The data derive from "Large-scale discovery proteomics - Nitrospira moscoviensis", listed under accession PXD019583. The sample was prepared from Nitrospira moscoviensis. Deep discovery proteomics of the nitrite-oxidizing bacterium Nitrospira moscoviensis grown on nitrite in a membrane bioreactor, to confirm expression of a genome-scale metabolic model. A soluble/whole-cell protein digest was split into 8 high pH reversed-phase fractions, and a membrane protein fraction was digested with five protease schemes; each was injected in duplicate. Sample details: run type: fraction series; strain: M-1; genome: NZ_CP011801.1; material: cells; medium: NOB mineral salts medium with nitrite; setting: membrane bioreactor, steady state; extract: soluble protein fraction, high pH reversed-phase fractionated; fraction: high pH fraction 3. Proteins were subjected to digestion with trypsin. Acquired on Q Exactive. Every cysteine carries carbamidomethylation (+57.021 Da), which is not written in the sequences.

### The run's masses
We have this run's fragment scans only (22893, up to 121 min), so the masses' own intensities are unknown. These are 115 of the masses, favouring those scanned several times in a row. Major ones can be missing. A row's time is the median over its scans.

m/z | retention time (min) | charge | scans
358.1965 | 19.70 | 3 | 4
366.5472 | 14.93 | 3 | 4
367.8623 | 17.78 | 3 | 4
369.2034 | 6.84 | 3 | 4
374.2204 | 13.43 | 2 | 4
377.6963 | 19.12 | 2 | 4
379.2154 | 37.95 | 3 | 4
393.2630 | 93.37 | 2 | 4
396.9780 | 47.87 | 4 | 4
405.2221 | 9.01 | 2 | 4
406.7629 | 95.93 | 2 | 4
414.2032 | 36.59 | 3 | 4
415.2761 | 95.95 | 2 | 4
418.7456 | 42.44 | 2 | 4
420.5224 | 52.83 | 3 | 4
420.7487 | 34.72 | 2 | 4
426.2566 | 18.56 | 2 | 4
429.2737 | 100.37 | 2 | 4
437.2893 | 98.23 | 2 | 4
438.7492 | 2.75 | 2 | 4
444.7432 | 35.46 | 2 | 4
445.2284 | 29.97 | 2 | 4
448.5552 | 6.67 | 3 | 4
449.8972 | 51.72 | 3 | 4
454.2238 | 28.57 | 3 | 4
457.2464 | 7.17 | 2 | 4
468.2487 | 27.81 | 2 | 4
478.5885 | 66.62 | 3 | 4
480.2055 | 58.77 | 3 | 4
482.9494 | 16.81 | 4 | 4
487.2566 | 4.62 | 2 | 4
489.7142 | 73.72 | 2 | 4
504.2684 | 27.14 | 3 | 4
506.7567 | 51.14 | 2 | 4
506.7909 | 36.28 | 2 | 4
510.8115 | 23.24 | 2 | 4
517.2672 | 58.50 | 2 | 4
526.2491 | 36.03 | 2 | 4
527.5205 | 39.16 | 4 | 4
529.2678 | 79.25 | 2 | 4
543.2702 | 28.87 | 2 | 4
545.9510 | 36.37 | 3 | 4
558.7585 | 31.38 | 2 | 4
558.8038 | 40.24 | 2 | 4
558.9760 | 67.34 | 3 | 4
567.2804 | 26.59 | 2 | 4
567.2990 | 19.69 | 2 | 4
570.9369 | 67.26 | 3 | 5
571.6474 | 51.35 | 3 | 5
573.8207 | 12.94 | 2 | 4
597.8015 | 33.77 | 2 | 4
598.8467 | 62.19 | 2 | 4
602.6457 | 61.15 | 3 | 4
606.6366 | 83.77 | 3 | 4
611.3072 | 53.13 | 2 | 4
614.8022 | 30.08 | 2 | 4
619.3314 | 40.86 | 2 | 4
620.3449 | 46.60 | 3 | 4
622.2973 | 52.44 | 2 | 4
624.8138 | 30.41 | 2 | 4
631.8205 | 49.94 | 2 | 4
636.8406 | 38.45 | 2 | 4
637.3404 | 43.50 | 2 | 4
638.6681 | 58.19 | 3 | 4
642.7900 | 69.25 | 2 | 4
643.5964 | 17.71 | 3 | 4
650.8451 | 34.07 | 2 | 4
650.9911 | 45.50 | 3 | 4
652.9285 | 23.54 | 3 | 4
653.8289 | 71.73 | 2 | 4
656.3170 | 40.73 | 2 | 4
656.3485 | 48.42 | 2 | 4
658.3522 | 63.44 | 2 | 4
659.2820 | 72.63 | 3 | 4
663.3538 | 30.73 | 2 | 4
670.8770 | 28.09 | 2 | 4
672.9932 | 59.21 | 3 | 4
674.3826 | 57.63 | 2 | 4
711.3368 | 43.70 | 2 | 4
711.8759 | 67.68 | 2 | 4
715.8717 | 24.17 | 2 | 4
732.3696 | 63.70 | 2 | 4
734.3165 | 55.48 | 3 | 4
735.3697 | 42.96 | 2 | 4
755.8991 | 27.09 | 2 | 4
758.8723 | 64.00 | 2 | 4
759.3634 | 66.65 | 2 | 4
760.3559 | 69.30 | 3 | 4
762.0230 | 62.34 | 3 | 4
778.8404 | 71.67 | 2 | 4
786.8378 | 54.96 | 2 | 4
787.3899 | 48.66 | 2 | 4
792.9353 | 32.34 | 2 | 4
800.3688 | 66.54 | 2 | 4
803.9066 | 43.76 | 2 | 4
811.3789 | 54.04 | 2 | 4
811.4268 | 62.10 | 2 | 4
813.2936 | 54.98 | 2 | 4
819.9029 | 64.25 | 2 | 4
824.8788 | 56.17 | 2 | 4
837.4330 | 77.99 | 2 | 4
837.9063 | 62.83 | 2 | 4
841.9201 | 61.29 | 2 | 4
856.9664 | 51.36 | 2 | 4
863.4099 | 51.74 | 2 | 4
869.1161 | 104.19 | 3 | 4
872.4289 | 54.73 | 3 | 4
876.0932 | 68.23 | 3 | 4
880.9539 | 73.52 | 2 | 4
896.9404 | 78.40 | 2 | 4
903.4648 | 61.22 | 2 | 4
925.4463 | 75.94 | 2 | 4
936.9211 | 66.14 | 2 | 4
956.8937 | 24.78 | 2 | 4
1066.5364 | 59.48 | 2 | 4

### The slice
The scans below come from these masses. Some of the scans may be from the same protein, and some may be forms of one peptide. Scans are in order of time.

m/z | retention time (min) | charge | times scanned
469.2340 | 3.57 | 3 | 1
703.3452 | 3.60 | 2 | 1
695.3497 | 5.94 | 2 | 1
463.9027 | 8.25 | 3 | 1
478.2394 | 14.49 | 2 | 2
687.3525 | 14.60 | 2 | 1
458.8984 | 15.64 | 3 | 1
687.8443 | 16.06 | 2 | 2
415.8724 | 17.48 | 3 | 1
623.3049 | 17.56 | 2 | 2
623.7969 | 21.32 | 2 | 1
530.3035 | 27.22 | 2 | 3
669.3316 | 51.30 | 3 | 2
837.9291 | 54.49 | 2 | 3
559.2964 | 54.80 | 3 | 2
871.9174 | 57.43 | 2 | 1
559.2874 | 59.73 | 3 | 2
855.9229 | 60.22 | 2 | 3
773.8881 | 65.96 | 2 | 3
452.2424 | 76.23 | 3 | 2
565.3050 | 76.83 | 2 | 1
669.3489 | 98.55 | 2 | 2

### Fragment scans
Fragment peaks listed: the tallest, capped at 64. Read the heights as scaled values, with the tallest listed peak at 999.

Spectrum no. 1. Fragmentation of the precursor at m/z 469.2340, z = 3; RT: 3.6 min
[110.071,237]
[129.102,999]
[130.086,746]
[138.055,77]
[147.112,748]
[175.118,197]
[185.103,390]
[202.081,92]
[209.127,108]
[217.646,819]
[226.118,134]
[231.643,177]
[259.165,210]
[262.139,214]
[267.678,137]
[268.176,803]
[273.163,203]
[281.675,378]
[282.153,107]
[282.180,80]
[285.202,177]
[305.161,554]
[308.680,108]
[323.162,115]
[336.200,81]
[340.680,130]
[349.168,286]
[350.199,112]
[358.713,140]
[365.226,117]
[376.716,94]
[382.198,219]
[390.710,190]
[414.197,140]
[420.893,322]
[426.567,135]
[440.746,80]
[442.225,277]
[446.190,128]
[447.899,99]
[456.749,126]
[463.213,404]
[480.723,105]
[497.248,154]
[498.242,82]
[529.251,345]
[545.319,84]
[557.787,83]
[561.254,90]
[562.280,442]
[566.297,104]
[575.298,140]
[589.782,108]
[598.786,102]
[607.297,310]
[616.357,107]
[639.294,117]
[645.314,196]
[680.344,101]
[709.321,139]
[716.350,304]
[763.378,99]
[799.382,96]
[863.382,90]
Proposed peptides:
#1 KRPPM[+15.9949]AM[+15.9949]VNSDK | 0.99
From: Isocitrate dehydrogenase [NADP] (idh, A0A0K2G8E9)
Fragment matches: y_1-H2O = 129.102, y_1-NH3 = 130.086, y_1 = 147.112, b_4-NH3 2+ = 231.643, y_2 = 262.139, b_2-NH3 = 268.176, b_2 = 285.202, b_5-NH3 2+ = 305.161, b_6-NH3 2+ = 340.680, y_3 = 349.168, b_3-NH3 = 365.226, b_7-NH3 2+ = 414.197, y_4-NH3 = 446.190, p-CH4SO 3+ = 447.899, y_4 = 463.213, y_10-CH4SO 2+ = 529.251, y_10 2+ = 561.254, y_5 = 562.280, y_11-CH4SO 2+ = 607.297, y_11 2+ = 639.294, y_6-CH4SO = 645.314, y_6 = 709.321, y_7-CH4SO = 716.350

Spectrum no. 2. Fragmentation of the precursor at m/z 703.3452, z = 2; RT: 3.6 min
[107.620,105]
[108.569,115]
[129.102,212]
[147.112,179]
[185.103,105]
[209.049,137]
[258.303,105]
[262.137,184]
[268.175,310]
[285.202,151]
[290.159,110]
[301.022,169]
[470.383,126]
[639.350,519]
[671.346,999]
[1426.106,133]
Same neutral mass as scan 1, in a different charge state and at about the same time. Shared peaks include scan 1's b_2, y_1 and y_2.
Proposed peptides:
#1 KRPPM[+15.9949]AM[+15.9949]VNSDK | 0.90
From: Isocitrate dehydrogenase [NADP] (idh, A0A0K2G8E9)
Fragment matches: y_1-H2O = 129.102, y_1 = 147.112, y_2 = 262.137, b_2-NH3 = 268.175, b_2 = 285.202, p-CH4SO 2+ = 671.346

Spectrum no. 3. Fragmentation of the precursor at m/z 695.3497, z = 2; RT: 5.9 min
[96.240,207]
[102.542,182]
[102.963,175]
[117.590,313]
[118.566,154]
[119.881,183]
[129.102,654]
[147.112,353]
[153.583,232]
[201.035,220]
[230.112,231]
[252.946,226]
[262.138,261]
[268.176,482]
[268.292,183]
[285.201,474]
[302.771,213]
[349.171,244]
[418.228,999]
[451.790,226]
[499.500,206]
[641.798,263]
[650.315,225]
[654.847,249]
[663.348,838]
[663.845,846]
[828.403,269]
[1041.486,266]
Against scan 2, this peptide measures about 15.99 Da lighter. Shared peaks include that scan's b_2, y_1 and y_2.
Proposed peptides:
#1 KRPPMAM[+15.9949]VNSDK | 0.55
#2 KRPPM[+15.9949]AMVNSDK | 0.35
From: Isocitrate dehydrogenase [NADP] (idh, A0A0K2G8E9)
Fragment matches under the best match: y_1-H2O = 129.102, y_1 = 147.112, y_2 = 262.138, b_2-NH3 = 268.176, b_2 = 285.201, y_3 = 349.171

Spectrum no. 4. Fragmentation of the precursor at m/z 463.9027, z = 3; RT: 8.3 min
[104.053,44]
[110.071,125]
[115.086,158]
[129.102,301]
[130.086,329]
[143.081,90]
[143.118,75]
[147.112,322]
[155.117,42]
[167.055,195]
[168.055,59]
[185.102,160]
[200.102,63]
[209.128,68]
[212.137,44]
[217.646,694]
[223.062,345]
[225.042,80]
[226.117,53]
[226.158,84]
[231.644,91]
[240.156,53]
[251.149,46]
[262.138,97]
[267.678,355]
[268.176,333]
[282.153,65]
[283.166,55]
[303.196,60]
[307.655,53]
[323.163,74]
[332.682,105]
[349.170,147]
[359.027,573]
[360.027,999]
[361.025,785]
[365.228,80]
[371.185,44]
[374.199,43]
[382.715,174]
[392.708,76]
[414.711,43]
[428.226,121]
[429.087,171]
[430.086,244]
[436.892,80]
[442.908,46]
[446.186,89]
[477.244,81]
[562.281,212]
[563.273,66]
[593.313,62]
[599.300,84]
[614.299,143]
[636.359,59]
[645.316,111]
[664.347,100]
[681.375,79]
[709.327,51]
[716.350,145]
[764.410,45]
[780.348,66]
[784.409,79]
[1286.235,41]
Relative to scan 1, this peptide measures about 15.99 Da lighter. Shared peaks include that scan's y_1, y_2, y_3, y_5 and y_6.
Proposed peptides:
#1 KRPPMAM[+15.9949]VNSDK | 0.99
From: Isocitrate dehydrogenase [NADP] (idh, A0A0K2G8E9)
Fragment matches: imm M = 104.053, y_1-H2O = 129.102, y_1-NH3 = 130.086, y_1 = 147.112, b_4-NH3 2+ = 231.644, b_4 2+ = 240.156, y_2 = 262.138, b_2-NH3 = 268.176, b_6-NH3 2+ = 332.682, y_3 = 349.170, b_3-NH3 = 365.228, b_7 2+ = 414.711, y_4-NH3 = 446.186, y_5 = 562.281, b_5-NH3 = 593.313, y_6-CH4SO = 645.316, b_6-NH3 = 664.347, b_6 = 681.375, y_6 = 709.327, y_7-CH4SO = 716.350, y_7 = 780.348

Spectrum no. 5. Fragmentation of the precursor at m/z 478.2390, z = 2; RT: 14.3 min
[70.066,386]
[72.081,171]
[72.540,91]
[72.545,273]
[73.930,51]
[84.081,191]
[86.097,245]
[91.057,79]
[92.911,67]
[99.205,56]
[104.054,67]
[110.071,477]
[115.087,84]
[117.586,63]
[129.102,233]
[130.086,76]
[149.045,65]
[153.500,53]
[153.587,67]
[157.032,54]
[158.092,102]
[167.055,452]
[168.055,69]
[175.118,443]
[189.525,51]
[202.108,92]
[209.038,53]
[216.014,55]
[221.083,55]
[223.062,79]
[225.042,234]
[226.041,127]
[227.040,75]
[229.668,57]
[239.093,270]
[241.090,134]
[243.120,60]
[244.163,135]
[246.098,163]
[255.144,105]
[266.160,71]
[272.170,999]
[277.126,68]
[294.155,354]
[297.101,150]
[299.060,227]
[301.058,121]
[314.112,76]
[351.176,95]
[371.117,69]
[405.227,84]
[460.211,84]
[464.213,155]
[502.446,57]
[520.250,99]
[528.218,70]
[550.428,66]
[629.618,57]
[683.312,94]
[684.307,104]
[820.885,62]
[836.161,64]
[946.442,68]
Proposed peptides:
#1 K[+27.9949]HGAFDPR | 0.85
From: Isocitrate dehydrogenase [NADP] (idh, A0A0K2G8E9)
Fragment matches: imm P = 70.066, imm H = 110.071, a_1 = 129.102, y_1-NH3 = 158.092, y_1 = 175.118, y_2-NH3 = 255.144, a_2 = 266.160, y_2 = 272.170, b_2-NH3 = 277.126, b_2 = 294.155, b_3 = 351.176, b_6 = 684.307

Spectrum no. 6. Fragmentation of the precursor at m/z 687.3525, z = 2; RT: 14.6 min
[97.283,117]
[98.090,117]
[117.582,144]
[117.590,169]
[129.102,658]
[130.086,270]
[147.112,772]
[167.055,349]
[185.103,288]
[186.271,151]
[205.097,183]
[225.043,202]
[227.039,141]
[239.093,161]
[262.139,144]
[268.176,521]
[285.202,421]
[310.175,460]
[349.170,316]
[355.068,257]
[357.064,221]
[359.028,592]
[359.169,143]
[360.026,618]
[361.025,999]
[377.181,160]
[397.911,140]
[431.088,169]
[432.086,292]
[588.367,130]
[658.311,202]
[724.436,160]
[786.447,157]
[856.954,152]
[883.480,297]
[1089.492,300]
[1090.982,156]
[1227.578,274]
Compared with scan 4, the neutral mass is about 16.00 Da lighter. Recurring here: that scan's y_1, y_2 and y_3.
Proposed peptides:
#1 KRPPMAMVNSDK | 0.90
From: Isocitrate dehydrogenase [NADP] (idh, A0A0K2G8E9)
Fragment matches: y_1-H2O = 129.102, y_1-NH3 = 130.086, y_1 = 147.112, y_2 = 262.139, b_2-NH3 = 268.176, b_2 = 285.202, y_3 = 349.170, y_10 = 1089.492, b_11 = 1227.578

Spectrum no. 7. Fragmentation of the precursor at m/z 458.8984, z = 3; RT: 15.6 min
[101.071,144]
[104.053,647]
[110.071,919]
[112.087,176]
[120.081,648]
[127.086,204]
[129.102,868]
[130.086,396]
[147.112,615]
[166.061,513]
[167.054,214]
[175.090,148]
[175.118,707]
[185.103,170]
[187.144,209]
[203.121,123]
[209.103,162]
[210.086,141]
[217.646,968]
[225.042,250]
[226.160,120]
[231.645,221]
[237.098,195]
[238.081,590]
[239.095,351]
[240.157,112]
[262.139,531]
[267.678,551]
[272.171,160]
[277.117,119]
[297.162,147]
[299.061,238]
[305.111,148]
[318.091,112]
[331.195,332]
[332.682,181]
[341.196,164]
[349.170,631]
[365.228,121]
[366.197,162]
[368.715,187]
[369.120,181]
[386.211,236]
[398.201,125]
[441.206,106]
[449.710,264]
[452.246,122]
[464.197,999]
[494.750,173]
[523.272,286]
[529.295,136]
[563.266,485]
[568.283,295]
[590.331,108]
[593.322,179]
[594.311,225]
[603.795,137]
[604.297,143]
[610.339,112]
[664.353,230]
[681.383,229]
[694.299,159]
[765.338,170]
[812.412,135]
Against scan 6, the neutral mass is about 0.98 Da heavier. The peaks in common include scan 6's y_1, y_2 and y_3.
Proposed peptides:
#1 KRPPMAMVN[+0.9840]SDK | 0.99
From: Isocitrate dehydrogenase [NADP] (idh, A0A0K2G8E9)
Fragment matches: imm M = 104.053, imm R-NH3 = 112.087, y_1-H2O = 129.102, y_1-NH3 = 130.086, y_1 = 147.112, y_3 2+ = 175.090, b_4-NH3 2+ = 231.645, b_4 2+ = 240.157, y_2 = 262.139, b_5-NH3 2+ = 297.162, internal N[+0.9840]SD = 318.091, b_6-NH3 2+ = 332.682, b_6 2+ = 341.196, y_3 = 349.170, b_3-NH3 = 365.228, b_7-NH3 2+ = 398.201, y_4 = 464.197, y_5 = 563.266, b_5-NH3 = 593.322, b_5 = 610.339, b_6-NH3 = 664.353, b_6 = 681.383, y_6 = 694.299, y_7 = 765.338

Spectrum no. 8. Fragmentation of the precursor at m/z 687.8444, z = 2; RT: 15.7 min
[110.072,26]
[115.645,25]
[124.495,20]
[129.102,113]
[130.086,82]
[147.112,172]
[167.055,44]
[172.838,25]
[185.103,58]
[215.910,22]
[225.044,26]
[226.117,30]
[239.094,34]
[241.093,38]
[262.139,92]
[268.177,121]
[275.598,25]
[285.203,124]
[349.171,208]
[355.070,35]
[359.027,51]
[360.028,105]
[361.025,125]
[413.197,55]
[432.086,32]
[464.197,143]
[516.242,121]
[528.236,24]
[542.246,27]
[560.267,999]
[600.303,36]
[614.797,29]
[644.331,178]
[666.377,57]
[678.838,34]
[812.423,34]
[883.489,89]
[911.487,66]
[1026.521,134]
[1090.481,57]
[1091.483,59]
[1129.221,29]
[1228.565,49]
The same neutral mass as scan 7, at another charge and at about the same time. The peaks in common include scan 7's y_1, y_2, y_3 and y_4.
Proposed peptides:
#1 KRPPMAMVN[+0.9840]SDK | 0.99
From: Isocitrate dehydrogenase [NADP] (idh, A0A0K2G8E9)
Fragment matches: y_1-H2O = 129.102, y_1-NH3 = 130.086, y_1 = 147.112, y_2 = 262.139, b_2-NH3 = 268.177, b_2 = 285.203, y_3 = 349.171, y_4 = 464.197, b_11 2+ = 614.797, p-H2O 2+ = 678.838, b_7 = 812.423, b_8 = 911.487, b_9 = 1026.521, y_10 = 1090.481, y_10 M+1 = 1091.483

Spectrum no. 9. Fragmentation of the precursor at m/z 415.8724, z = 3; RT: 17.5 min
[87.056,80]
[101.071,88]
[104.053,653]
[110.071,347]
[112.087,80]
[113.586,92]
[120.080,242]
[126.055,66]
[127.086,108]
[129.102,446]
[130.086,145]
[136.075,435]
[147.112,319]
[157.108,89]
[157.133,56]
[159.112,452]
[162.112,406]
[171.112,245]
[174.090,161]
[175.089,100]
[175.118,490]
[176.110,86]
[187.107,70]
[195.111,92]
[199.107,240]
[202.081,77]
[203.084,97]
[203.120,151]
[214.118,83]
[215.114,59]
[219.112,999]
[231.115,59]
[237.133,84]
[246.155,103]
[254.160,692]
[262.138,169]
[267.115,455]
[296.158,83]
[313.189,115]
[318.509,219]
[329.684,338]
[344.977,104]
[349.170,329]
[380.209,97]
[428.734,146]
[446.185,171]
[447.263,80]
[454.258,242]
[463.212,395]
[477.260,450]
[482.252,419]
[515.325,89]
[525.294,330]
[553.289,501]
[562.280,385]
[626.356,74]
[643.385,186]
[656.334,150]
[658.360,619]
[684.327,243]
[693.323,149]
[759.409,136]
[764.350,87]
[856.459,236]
Relative to scan 6, this peptide measures about 128.10 Da lighter. Shared peaks include that scan's y_1, y_2 and y_3.
Proposed peptides:
#1 RPPMAMVNSDK | 0.99
From: Isocitrate dehydrogenase [NADP] (idh, A0A0K2G8E9)
Fragment matches: imm N = 87.056, imm M = 104.053, imm R-NH3 = 112.087, y_1-H2O = 129.102, y_1-NH3 = 130.086, y_1 = 147.112, y_3 2+ = 175.089, b_3 2+ = 176.110, b_2-NH3 = 237.133, b_2 = 254.160, y_2 = 262.138, y_3 = 349.170, y_4-NH3 = 446.185, a_4 = 454.258, y_4 = 463.212, b_4 = 482.252, a_5 = 525.294, b_5 = 553.289, y_5 = 562.280, a_6 = 656.334, b_6 = 684.327, y_6 = 693.323, y_7 = 764.350

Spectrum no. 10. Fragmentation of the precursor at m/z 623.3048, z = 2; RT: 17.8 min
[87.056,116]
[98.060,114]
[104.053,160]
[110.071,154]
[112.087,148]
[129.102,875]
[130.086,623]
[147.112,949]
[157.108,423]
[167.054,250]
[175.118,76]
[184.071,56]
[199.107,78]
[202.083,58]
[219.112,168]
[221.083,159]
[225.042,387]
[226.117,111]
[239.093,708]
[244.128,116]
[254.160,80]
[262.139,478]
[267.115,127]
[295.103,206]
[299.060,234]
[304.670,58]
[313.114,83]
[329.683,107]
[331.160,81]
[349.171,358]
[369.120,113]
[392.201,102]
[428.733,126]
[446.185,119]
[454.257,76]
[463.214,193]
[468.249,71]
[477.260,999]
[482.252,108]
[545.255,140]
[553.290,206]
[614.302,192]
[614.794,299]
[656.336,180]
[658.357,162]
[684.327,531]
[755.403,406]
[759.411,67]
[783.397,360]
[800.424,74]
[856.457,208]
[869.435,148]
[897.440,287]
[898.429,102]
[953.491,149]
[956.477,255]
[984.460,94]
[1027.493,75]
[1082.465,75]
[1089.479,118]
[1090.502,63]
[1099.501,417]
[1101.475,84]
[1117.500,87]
The same neutral mass as scan 9, at another charge and at about the same time. Recurring here: that scan's b_2, b_4, b_5, b_6, y_1, y_2, y_3 and y_4.
Proposed peptides:
#1 RPPMAMVNSDK | 0.99
From: Isocitrate dehydrogenase [NADP] (idh, A0A0K2G8E9)
Fragment matches: imm N = 87.056, imm M = 104.053, imm R-NH3 = 112.087, y_1-H2O = 129.102, y_1-NH3 = 130.086, y_1 = 147.112, internal NS-H2O = 184.071, internal NS = 202.083, y_2-H2O = 244.128, b_2 = 254.160, y_2 = 262.139, y_3-H2O = 331.160, y_3 = 349.171, b_7 2+ = 392.201, y_4-NH3 = 446.185, a_4 = 454.257, y_4 = 463.214, b_4 = 482.252, y_10 2+ = 545.255, b_5 = 553.290, p-H2O 2+ = 614.302, p-NH3 2+ = 614.794, a_6 = 656.336, b_6 = 684.327, a_7 = 755.403, b_7 = 783.397, b_8 = 897.440, b_10-NH3 = 1082.465, b_10 = 1099.501

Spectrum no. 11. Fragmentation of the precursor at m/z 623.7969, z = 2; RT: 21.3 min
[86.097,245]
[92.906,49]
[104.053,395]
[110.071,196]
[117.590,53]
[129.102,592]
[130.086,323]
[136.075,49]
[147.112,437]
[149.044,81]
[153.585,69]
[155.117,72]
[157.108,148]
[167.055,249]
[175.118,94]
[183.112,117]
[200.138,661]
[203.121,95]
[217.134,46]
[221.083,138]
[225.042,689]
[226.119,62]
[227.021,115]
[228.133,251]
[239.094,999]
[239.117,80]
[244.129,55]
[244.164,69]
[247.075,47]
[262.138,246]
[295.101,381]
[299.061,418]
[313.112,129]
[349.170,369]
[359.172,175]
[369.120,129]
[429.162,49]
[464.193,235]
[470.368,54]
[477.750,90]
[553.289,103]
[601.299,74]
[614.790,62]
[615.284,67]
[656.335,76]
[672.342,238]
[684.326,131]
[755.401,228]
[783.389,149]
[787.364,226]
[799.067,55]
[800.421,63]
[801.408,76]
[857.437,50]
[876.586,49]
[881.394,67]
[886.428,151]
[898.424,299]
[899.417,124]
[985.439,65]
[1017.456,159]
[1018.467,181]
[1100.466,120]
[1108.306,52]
Relative to scan 9, this peptide measures about 0.98 Da heavier. Recurring here: that scan's b_5, b_6, y_1, y_2 and y_3. Shifted by that mass: that scan's y_4 to 464.193.
Proposed peptides:
#1 RPPMAMVN[+0.9840]SDK | 0.99
From: Isocitrate dehydrogenase [NADP] (idh, A0A0K2G8E9)
Fragment matches: imm M = 104.053, y_1-H2O = 129.102, y_1-NH3 = 130.086, y_1 = 147.112, y_2-H2O = 244.129, y_2 = 262.138, y_3 = 349.170, y_4 = 464.193, b_5 = 553.289, p-H2O 2+ = 614.790, p-NH3 2+ = 615.284, a_6 = 656.335, b_6 = 684.326, a_7 = 755.401, b_7 = 783.389, b_8-NH3 = 881.394, b_8 = 898.424, b_9 = 985.439, b_10 = 1100.466

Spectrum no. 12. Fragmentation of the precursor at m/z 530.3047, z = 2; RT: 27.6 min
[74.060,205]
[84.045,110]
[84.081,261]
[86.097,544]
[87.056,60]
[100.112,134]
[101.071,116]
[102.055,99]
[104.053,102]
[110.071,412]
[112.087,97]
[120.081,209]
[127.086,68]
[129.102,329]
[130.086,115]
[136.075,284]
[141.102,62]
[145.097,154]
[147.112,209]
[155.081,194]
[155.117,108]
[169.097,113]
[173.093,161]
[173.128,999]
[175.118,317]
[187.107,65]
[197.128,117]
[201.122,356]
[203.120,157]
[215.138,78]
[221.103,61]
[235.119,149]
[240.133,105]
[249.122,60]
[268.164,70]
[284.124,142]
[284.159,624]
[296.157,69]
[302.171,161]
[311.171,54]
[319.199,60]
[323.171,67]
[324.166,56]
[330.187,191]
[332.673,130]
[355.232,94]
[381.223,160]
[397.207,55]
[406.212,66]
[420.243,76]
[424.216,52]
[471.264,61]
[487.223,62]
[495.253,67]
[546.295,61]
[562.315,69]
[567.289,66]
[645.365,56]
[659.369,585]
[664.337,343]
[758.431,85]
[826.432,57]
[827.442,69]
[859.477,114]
Proposed peptides:
#1 SLTVPAATTAK | 0.99
From: Isocitrate dehydrogenase [NADP] (idh, A0A0K2G8E9)
Fragment matches: imm T = 74.060, imm K-NH3 = 84.081, imm L/I = 86.097, y_1-H2O = 129.102, y_1-NH3 = 130.086, internal PA-CO = 141.102, internal AT-CO = 145.097, y_1 = 147.112, internal AT-H2O = 155.081, internal PA = 169.097, internal AT = 173.093, a_2 = 173.128, internal VP = 197.128, b_2 = 201.122, internal LT = 215.138, internal PAA = 240.133, internal VPA = 268.164, b_3-H2O = 284.159, b_3 = 302.171, y_3 = 319.199, y_7 2+ = 330.187, y_4 = 420.243, y_6 = 562.315, y_7 = 659.369, y_8 = 758.431, y_9 = 859.477

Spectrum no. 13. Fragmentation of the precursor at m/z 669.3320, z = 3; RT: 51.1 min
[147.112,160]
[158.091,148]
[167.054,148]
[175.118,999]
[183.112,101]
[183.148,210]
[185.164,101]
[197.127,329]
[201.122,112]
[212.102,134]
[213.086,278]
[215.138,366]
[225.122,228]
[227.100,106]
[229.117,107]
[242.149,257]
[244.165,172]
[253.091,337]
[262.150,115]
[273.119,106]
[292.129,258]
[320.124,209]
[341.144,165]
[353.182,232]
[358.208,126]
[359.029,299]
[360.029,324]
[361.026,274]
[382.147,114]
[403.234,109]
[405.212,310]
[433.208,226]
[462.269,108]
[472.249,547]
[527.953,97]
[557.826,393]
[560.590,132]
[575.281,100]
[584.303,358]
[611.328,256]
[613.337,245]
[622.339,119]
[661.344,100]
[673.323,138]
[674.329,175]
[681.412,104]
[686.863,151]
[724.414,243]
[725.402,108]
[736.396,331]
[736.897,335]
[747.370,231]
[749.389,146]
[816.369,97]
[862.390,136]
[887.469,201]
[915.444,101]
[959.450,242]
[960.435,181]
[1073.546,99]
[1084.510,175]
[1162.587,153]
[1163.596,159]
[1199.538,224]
Proposed peptides:
#1 ELQSQGYKLPDYPENPK | 0.90
From: Isocitrate dehydrogenase [NADP] (idh, A0A0K2G8E9)
Fragment matches: y_1 = 147.112, a_2 = 215.138, b_2-H2O = 225.122, y_2 = 244.165, b_3-H2O = 353.182, y_3 = 358.208, y_5 = 584.303, y_6 = 747.370, b_14-NH3 2+ = 816.369, y_7 = 862.390, y_8 = 959.450

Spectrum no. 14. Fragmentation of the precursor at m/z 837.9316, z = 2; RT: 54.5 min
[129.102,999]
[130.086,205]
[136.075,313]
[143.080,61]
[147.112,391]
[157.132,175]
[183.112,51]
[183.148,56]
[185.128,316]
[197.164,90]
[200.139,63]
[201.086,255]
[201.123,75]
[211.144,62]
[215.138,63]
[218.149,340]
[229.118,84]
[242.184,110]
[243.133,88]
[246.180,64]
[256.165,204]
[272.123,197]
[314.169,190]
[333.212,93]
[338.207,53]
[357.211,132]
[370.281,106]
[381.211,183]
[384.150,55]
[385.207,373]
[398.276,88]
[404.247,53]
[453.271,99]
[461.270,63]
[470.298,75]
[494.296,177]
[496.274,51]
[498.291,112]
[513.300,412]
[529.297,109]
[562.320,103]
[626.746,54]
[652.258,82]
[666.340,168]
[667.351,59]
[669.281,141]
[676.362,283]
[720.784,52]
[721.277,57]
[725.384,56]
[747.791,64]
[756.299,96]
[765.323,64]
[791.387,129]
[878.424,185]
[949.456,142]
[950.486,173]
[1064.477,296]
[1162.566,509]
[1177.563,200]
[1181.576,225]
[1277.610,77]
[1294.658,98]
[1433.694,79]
Proposed peptides:
#1 KLGVDPDNGIGDLYAK | 0.99
From: Isocitrate dehydrogenase [NADP] (idh, A0A0K2G8E9)
Fragment matches: y_1-H2O = 129.102, y_1-NH3 = 130.086, imm Y = 136.075, y_1 = 147.112, y_2-H2O = 200.139, y_2-NH3 = 201.123, y_2 = 218.149, b_2 = 242.184, internal GVD = 272.123, a_4 = 370.281, y_3 = 381.211, internal PDNG = 384.150, internal LGVD = 385.207, b_4 = 398.276, y_4 = 494.296, b_5-NH3 = 496.274, b_5 = 513.300, y_6 = 666.340, b_7 = 725.384, b_9-H2O = 878.424, y_9 = 950.486, y_11 = 1162.566, b_12 = 1181.576, y_12 = 1277.610, b_13 = 1294.658, y_14 = 1433.694

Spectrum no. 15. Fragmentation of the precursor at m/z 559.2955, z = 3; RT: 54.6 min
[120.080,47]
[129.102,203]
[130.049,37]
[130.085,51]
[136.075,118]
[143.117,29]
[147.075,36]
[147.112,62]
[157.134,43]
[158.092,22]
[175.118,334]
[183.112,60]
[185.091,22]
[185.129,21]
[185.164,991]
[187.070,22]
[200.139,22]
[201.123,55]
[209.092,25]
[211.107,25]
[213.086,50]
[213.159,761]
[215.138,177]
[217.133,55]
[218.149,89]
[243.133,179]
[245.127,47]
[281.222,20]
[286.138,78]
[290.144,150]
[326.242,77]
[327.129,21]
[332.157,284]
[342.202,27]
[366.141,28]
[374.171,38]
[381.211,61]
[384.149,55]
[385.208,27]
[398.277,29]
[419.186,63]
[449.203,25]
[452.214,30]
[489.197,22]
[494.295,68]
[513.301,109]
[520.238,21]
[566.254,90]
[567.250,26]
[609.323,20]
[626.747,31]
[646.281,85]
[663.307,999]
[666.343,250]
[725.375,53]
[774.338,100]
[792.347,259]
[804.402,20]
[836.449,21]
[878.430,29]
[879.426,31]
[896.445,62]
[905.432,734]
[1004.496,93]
Proposed peptides:
#1 KLGVDPDNGIGDLYAK as its M+1 isotope | 0.90
From: Isocitrate dehydrogenase [NADP] (idh, A0A0K2G8E9)
Fragment matches: y_1-H2O = 129.102, y_1-NH3 = 130.085, imm Y = 136.075, y_1 = 147.112, y_2-H2O = 200.139, y_2-NH3 = 201.123, y_2 = 218.149, y_3 = 381.211, b_4 = 398.277, y_4 = 494.295, b_5 = 513.301, y_5 = 609.323, y_6 = 666.343, b_7 = 725.375, y_8 = 836.449, b_9-H2O = 878.430, b_9-NH3 = 879.426, b_9 = 896.445

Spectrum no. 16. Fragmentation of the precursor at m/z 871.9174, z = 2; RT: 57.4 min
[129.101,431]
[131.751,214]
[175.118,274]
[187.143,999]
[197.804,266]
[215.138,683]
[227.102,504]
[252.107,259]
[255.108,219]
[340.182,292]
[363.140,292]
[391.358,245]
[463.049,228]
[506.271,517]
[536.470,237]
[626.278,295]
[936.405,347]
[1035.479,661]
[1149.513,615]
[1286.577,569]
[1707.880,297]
Proposed peptides:
#1 TLLEHNVEEGDIW[+31.9898]R | 0.85
From: Isocitrate dehydrogenase [NADP] (idh, A0A0K2G8E9)
Fragment matches: y_1 = 175.118, a_2 = 187.143, b_2 = 215.138, internal HN = 252.107, y_3 = 506.271, y_7 = 936.405, y_8 = 1035.479, y_9 = 1149.513, y_10 = 1286.577

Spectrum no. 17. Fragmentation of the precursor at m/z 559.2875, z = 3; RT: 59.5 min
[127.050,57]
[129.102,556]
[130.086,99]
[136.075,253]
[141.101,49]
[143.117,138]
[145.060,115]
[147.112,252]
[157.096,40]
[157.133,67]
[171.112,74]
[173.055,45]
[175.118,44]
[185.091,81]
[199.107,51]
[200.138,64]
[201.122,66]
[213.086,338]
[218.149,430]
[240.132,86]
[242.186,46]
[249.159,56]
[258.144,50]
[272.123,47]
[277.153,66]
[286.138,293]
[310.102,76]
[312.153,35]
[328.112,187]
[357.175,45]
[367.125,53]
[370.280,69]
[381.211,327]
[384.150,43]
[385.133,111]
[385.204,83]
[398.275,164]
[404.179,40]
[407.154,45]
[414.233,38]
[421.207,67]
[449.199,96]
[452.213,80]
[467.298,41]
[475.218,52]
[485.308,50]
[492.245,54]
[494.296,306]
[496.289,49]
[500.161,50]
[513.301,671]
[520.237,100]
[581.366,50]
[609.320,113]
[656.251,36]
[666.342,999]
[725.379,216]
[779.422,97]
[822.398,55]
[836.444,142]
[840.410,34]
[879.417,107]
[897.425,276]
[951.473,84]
Compared with scan 14, the neutral mass is about 0.99 Da heavier. Recurring here: scan 14's b_4, b_5, b_7, y_1, y_2, y_3, y_4 and y_6. Shifted by that mass: that scan's y_9 to 951.473.
Proposed peptides:
#1 KLGVDPDN[+0.9840]GIGDLYAK | 0.99
From: Isocitrate dehydrogenase [NADP] (idh, A0A0K2G8E9)
Fragment matches: y_1-H2O = 129.102, y_1-NH3 = 130.086, imm Y = 136.075, b_3-H2O 2+ = 141.101, internal LG-CO = 143.117, internal N[+0.9840]G-CO = 145.060, y_1 = 147.112, internal GV = 157.096, internal LG = 171.112, internal N[+0.9840]G = 173.055, internal DP-CO = 185.091, y_2-H2O = 200.138, y_2-NH3 = 201.122, internal DP = 213.086, y_2 = 218.149, b_2 = 242.186, internal LY-CO = 249.159, internal GVD = 272.123, internal LY = 277.153, internal N[+0.9840]GI = 286.138, internal VDP = 312.153, internal DPD = 328.112, a_4 = 370.280, y_3 = 381.211, internal PDN[+0.9840]G = 385.133, internal LGVD = 385.204, b_4 = 398.275, internal GDLY = 449.199, a_5 = 485.308, y_4 = 494.296, b_5 = 513.301, y_5 = 609.320, y_6 = 666.342, b_7 = 725.379, y_7 = 779.422, b_8-H2O = 822.398, y_8 = 836.444, b_8 = 840.410, b_9-H2O = 879.417, b_9 = 897.425, y_9 = 951.473

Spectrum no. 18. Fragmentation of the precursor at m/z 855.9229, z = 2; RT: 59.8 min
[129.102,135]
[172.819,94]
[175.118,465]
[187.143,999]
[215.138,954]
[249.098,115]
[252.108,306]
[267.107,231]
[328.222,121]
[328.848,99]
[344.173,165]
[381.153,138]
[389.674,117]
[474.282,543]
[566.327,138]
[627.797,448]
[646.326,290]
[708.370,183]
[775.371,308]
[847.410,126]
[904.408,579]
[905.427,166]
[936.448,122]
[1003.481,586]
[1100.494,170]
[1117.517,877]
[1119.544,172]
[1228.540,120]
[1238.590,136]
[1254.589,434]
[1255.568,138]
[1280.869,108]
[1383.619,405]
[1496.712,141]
Relative to scan 16, the neutral mass is about 31.99 Da lighter. Shared peaks include that scan's b_2 and y_1. Shifted by that mass: scan 16's y_3 to 474.282, y_7 to 904.408, y_8 to 1003.481, y_9 to 1117.517, y_10 to 1254.589.
Proposed peptides:
#1 TLLEHNVEEGDIWR | 0.99
From: Isocitrate dehydrogenase [NADP] (idh, A0A0K2G8E9)
Fragment matches: y_1 = 175.118, a_2 = 187.143, b_2 = 215.138, internal EH-H2O = 249.098, internal HN = 252.108, internal EH = 267.107, b_3 = 328.222, y_2-NH3 = 344.173, internal EHN = 381.153, y_3 = 474.282, y_10 2+ = 627.797, y_5 = 646.326, b_6 = 708.370, y_6 = 775.371, p-NH3 2+ = 847.410, y_7 = 904.408, y_8 = 1003.481, y_9-NH3 = 1100.494, y_9 = 1117.517, y_10 = 1254.589, y_11 = 1383.619, y_12 = 1496.712

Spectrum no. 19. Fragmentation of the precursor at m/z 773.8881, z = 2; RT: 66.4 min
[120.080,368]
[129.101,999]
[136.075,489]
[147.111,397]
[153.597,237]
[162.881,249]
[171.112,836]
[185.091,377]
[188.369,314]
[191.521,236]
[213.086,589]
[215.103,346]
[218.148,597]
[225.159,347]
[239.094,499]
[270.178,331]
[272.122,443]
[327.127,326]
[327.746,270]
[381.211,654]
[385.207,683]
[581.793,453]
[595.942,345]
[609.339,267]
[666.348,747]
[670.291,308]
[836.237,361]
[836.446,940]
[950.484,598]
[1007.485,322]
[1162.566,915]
Relative to scan 14, this peptide measures about 128.09 Da lighter. Shared peaks include scan 14's y_1, y_2, y_3, y_6, y_9 and y_11. Shifted by that mass: scan 14's b_5 to 385.207 (b_4 here).
Proposed peptides:
#1 LGVDPDNGIGDLYAK | 0.99
From: Isocitrate dehydrogenase [NADP] (idh, A0A0K2G8E9)
Fragment matches: y_1-H2O = 129.101, imm Y = 136.075, y_1 = 147.111, b_2 = 171.112, internal DP-CO = 185.091, internal DP = 213.086, internal VD = 215.103, y_2 = 218.148, b_3 = 270.178, internal GVD = 272.122, internal PDN = 327.127, y_3 = 381.211, b_4 = 385.207, y_11 2+ = 581.793, y_6 = 666.348, y_8 = 836.446, y_9 = 950.484, y_11 = 1162.566

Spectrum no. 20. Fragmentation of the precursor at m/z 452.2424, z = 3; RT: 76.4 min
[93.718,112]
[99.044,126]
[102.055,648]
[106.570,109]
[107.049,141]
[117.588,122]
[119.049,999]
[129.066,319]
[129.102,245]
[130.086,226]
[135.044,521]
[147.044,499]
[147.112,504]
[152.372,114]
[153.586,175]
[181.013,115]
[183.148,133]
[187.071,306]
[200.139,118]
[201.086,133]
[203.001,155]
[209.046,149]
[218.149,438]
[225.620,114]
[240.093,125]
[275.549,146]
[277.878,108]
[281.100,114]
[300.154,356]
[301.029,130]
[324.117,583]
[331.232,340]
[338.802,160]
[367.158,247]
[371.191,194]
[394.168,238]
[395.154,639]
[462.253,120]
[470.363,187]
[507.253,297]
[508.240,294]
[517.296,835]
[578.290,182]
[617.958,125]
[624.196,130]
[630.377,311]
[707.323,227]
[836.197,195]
Proposed peptides:
#1 QPDALAELGELAK | 0.90
From: Isocitrate dehydrogenase [NADP] (idh, A0A0K2G8E9)
Fragment matches: imm E = 102.055, y_1-H2O = 129.102, y_1-NH3 = 130.086, y_1 = 147.112, y_2-H2O = 200.139, y_2 = 218.149, internal DAL = 300.154, b_3-NH3 = 324.117, y_3 = 331.232, internal DALA = 371.191, b_4-H2O = 394.168, b_4-NH3 = 395.154, b_5-H2O = 507.253, b_5-NH3 = 508.240, y_5 = 517.296, b_6-H2O = 578.290, y_6 = 630.377

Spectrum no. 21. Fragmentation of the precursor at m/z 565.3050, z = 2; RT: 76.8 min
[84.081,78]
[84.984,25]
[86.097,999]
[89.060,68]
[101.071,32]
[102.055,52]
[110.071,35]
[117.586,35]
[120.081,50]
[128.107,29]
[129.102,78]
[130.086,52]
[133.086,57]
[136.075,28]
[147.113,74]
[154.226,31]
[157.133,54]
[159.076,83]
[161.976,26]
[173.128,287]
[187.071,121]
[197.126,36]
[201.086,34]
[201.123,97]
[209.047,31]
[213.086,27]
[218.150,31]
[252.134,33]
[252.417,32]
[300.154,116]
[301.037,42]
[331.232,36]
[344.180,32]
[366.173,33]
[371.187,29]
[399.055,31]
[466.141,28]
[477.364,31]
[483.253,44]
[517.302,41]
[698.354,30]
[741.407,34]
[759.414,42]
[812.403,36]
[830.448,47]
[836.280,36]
Compared with scan 20, this peptide measures about 225.11 Da lighter. Shared peaks include scan 20's y_1, y_2, y_3 and y_5.
Proposed peptides:
#1 DALAELGELAK | 0.99
From: Isocitrate dehydrogenase [NADP] (idh, A0A0K2G8E9)
Fragment matches: imm K-NH3 = 84.081, imm L/I = 86.097, imm E = 102.055, y_1-H2O = 129.102, y_1-NH3 = 130.086, y_1 = 147.113, a_2 = 159.076, b_2 = 187.071, internal AE = 201.086, y_2-NH3 = 201.123, y_2 = 218.150, b_3 = 300.154, y_3 = 331.232, b_4 = 371.187, y_5 = 517.302, y_7-H2O = 741.407, y_7 = 759.414, y_8 = 830.448

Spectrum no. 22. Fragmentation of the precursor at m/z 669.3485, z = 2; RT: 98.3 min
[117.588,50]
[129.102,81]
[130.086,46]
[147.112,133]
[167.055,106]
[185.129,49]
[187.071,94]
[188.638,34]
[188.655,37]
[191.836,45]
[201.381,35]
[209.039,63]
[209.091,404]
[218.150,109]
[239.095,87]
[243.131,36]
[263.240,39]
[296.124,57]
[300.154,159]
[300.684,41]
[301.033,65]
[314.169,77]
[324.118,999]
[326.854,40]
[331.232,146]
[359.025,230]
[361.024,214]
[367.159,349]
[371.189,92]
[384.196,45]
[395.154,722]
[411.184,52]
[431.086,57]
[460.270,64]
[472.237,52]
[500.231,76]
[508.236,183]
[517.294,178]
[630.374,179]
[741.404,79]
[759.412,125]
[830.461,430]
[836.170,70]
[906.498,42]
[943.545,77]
Against scan 20, this peptide measures about 17.02 Da lighter. The peaks in common include that scan's y_1, y_2, y_3, y_5 and y_6.
Proposed peptides:
#1 [-17.0265]-QPDALAELGELAK | 0.99
From: Isocitrate dehydrogenase [NADP] (idh, A0A0K2G8E9)
Fragment matches: y_1-H2O = 129.102, y_1-NH3 = 130.086, y_1 = 147.112, internal AL = 185.129, internal DA = 187.071, b_2 = 209.091, y_2 = 218.150, internal EL = 243.131, a_3 = 296.124, internal DAL = 300.154, internal LAE = 314.169, b_3 = 324.118, y_3 = 331.232, a_4 = 367.159, internal DALA = 371.189, b_4 = 395.154, y_4 = 460.270, b_5 = 508.236, y_5 = 517.294, y_6 = 630.374, y_7-H2O = 741.404, y_7 = 759.412, y_8 = 830.461, y_9 = 943.545

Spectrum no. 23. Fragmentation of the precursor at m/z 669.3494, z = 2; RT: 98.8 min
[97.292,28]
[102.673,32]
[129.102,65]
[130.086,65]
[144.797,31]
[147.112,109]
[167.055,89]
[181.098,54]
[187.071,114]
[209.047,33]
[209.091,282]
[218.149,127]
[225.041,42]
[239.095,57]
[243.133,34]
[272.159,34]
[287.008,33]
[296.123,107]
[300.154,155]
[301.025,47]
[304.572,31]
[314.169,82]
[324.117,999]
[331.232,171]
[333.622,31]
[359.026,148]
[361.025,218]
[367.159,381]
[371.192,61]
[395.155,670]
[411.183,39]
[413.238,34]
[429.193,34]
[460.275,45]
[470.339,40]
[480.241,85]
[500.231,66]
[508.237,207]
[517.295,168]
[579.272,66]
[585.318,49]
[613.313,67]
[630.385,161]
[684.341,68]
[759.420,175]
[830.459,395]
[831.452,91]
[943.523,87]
Same precursor as scan 22 and at about the same time. Recurring here: scan 22's y_1, y_2, y_3, y_4, y_5, y_6, y_7 and y_8.
Proposed peptides:
#1 [-17.0265]-QPDALAELGELAK | 0.99
From: Isocitrate dehydrogenase [NADP] (idh, A0A0K2G8E9)
Fragment matches: y_1-H2O = 129.102, y_1-NH3 = 130.086, y_1 = 147.112, a_2 = 181.098, internal DA = 187.071, b_2 = 209.091, y_2 = 218.149, internal EL = 243.133, a_3 = 296.123, internal DAL = 300.154, internal LAE = 314.169, b_3 = 324.117, y_3 = 331.232, a_4 = 367.159, internal DALA = 371.192, b_4 = 395.155, internal LGEL = 413.238, internal ELGE = 429.193, y_4 = 460.275, a_5 = 480.241, b_5 = 508.237, y_5 = 517.295, b_6 = 579.272, y_6 = 630.385, y_7 = 759.420, y_8 = 830.459

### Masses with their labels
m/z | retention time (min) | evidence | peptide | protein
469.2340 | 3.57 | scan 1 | KRPPM[+15.9949]AM[+15.9949]VNSDK | idh
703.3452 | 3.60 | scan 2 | KRPPM[+15.9949]AM[+15.9949]VNSDK | idh
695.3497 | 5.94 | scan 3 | KRPPMAM[+15.9949]VNSDK (site uncertain) | idh
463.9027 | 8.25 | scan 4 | KRPPMAM[+15.9949]VNSDK | idh
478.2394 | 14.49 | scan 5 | K[+27.9949]HGAFDPR | idh
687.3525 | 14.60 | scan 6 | KRPPMAMVNSDK | idh
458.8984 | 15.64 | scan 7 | KRPPMAMVN[+0.9840]SDK | idh
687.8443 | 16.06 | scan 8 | KRPPMAMVN[+0.9840]SDK | idh
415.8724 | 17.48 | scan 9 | RPPMAMVNSDK | idh
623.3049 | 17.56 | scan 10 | RPPMAMVNSDK | idh
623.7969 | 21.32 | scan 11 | RPPMAMVN[+0.9840]SDK | idh
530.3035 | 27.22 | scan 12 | SLTVPAATTAK | idh
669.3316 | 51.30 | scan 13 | ELQSQGYKLPDYPENPK | idh
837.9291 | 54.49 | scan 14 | KLGVDPDNGIGDLYAK | idh
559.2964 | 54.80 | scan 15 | KLGVDPDNGIGDLYAK as its M+1 isotope | idh
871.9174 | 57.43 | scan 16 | TLLEHNVEEGDIW[+31.9898]R | idh
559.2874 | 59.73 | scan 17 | KLGVDPDN[+0.9840]GIGDLYAK | idh
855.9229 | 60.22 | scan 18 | TLLEHNVEEGDIWR | idh
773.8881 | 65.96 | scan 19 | LGVDPDNGIGDLYAK | idh
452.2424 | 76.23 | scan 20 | QPDALAELGELAK | idh
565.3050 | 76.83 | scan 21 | DALAELGELAK | idh
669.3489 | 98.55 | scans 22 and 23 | [-17.0265]-QPDALAELGELAK | idh

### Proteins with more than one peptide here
- Scans 1, 2, 3, 4, 5, 6, 7, 8, 9, 10, 11, 12, 13, 14, 15, 16, 17, 18, 19, 20, 21, 22 and 23: 10 peptides of Isocitrate dehydrogenase [NADP] (idh, A0A0K2G8E9). These scans cover residues 63-75, 100-116, 188-198, 289-304, 326-337, 396-403 and 445-458 of its 743 residues.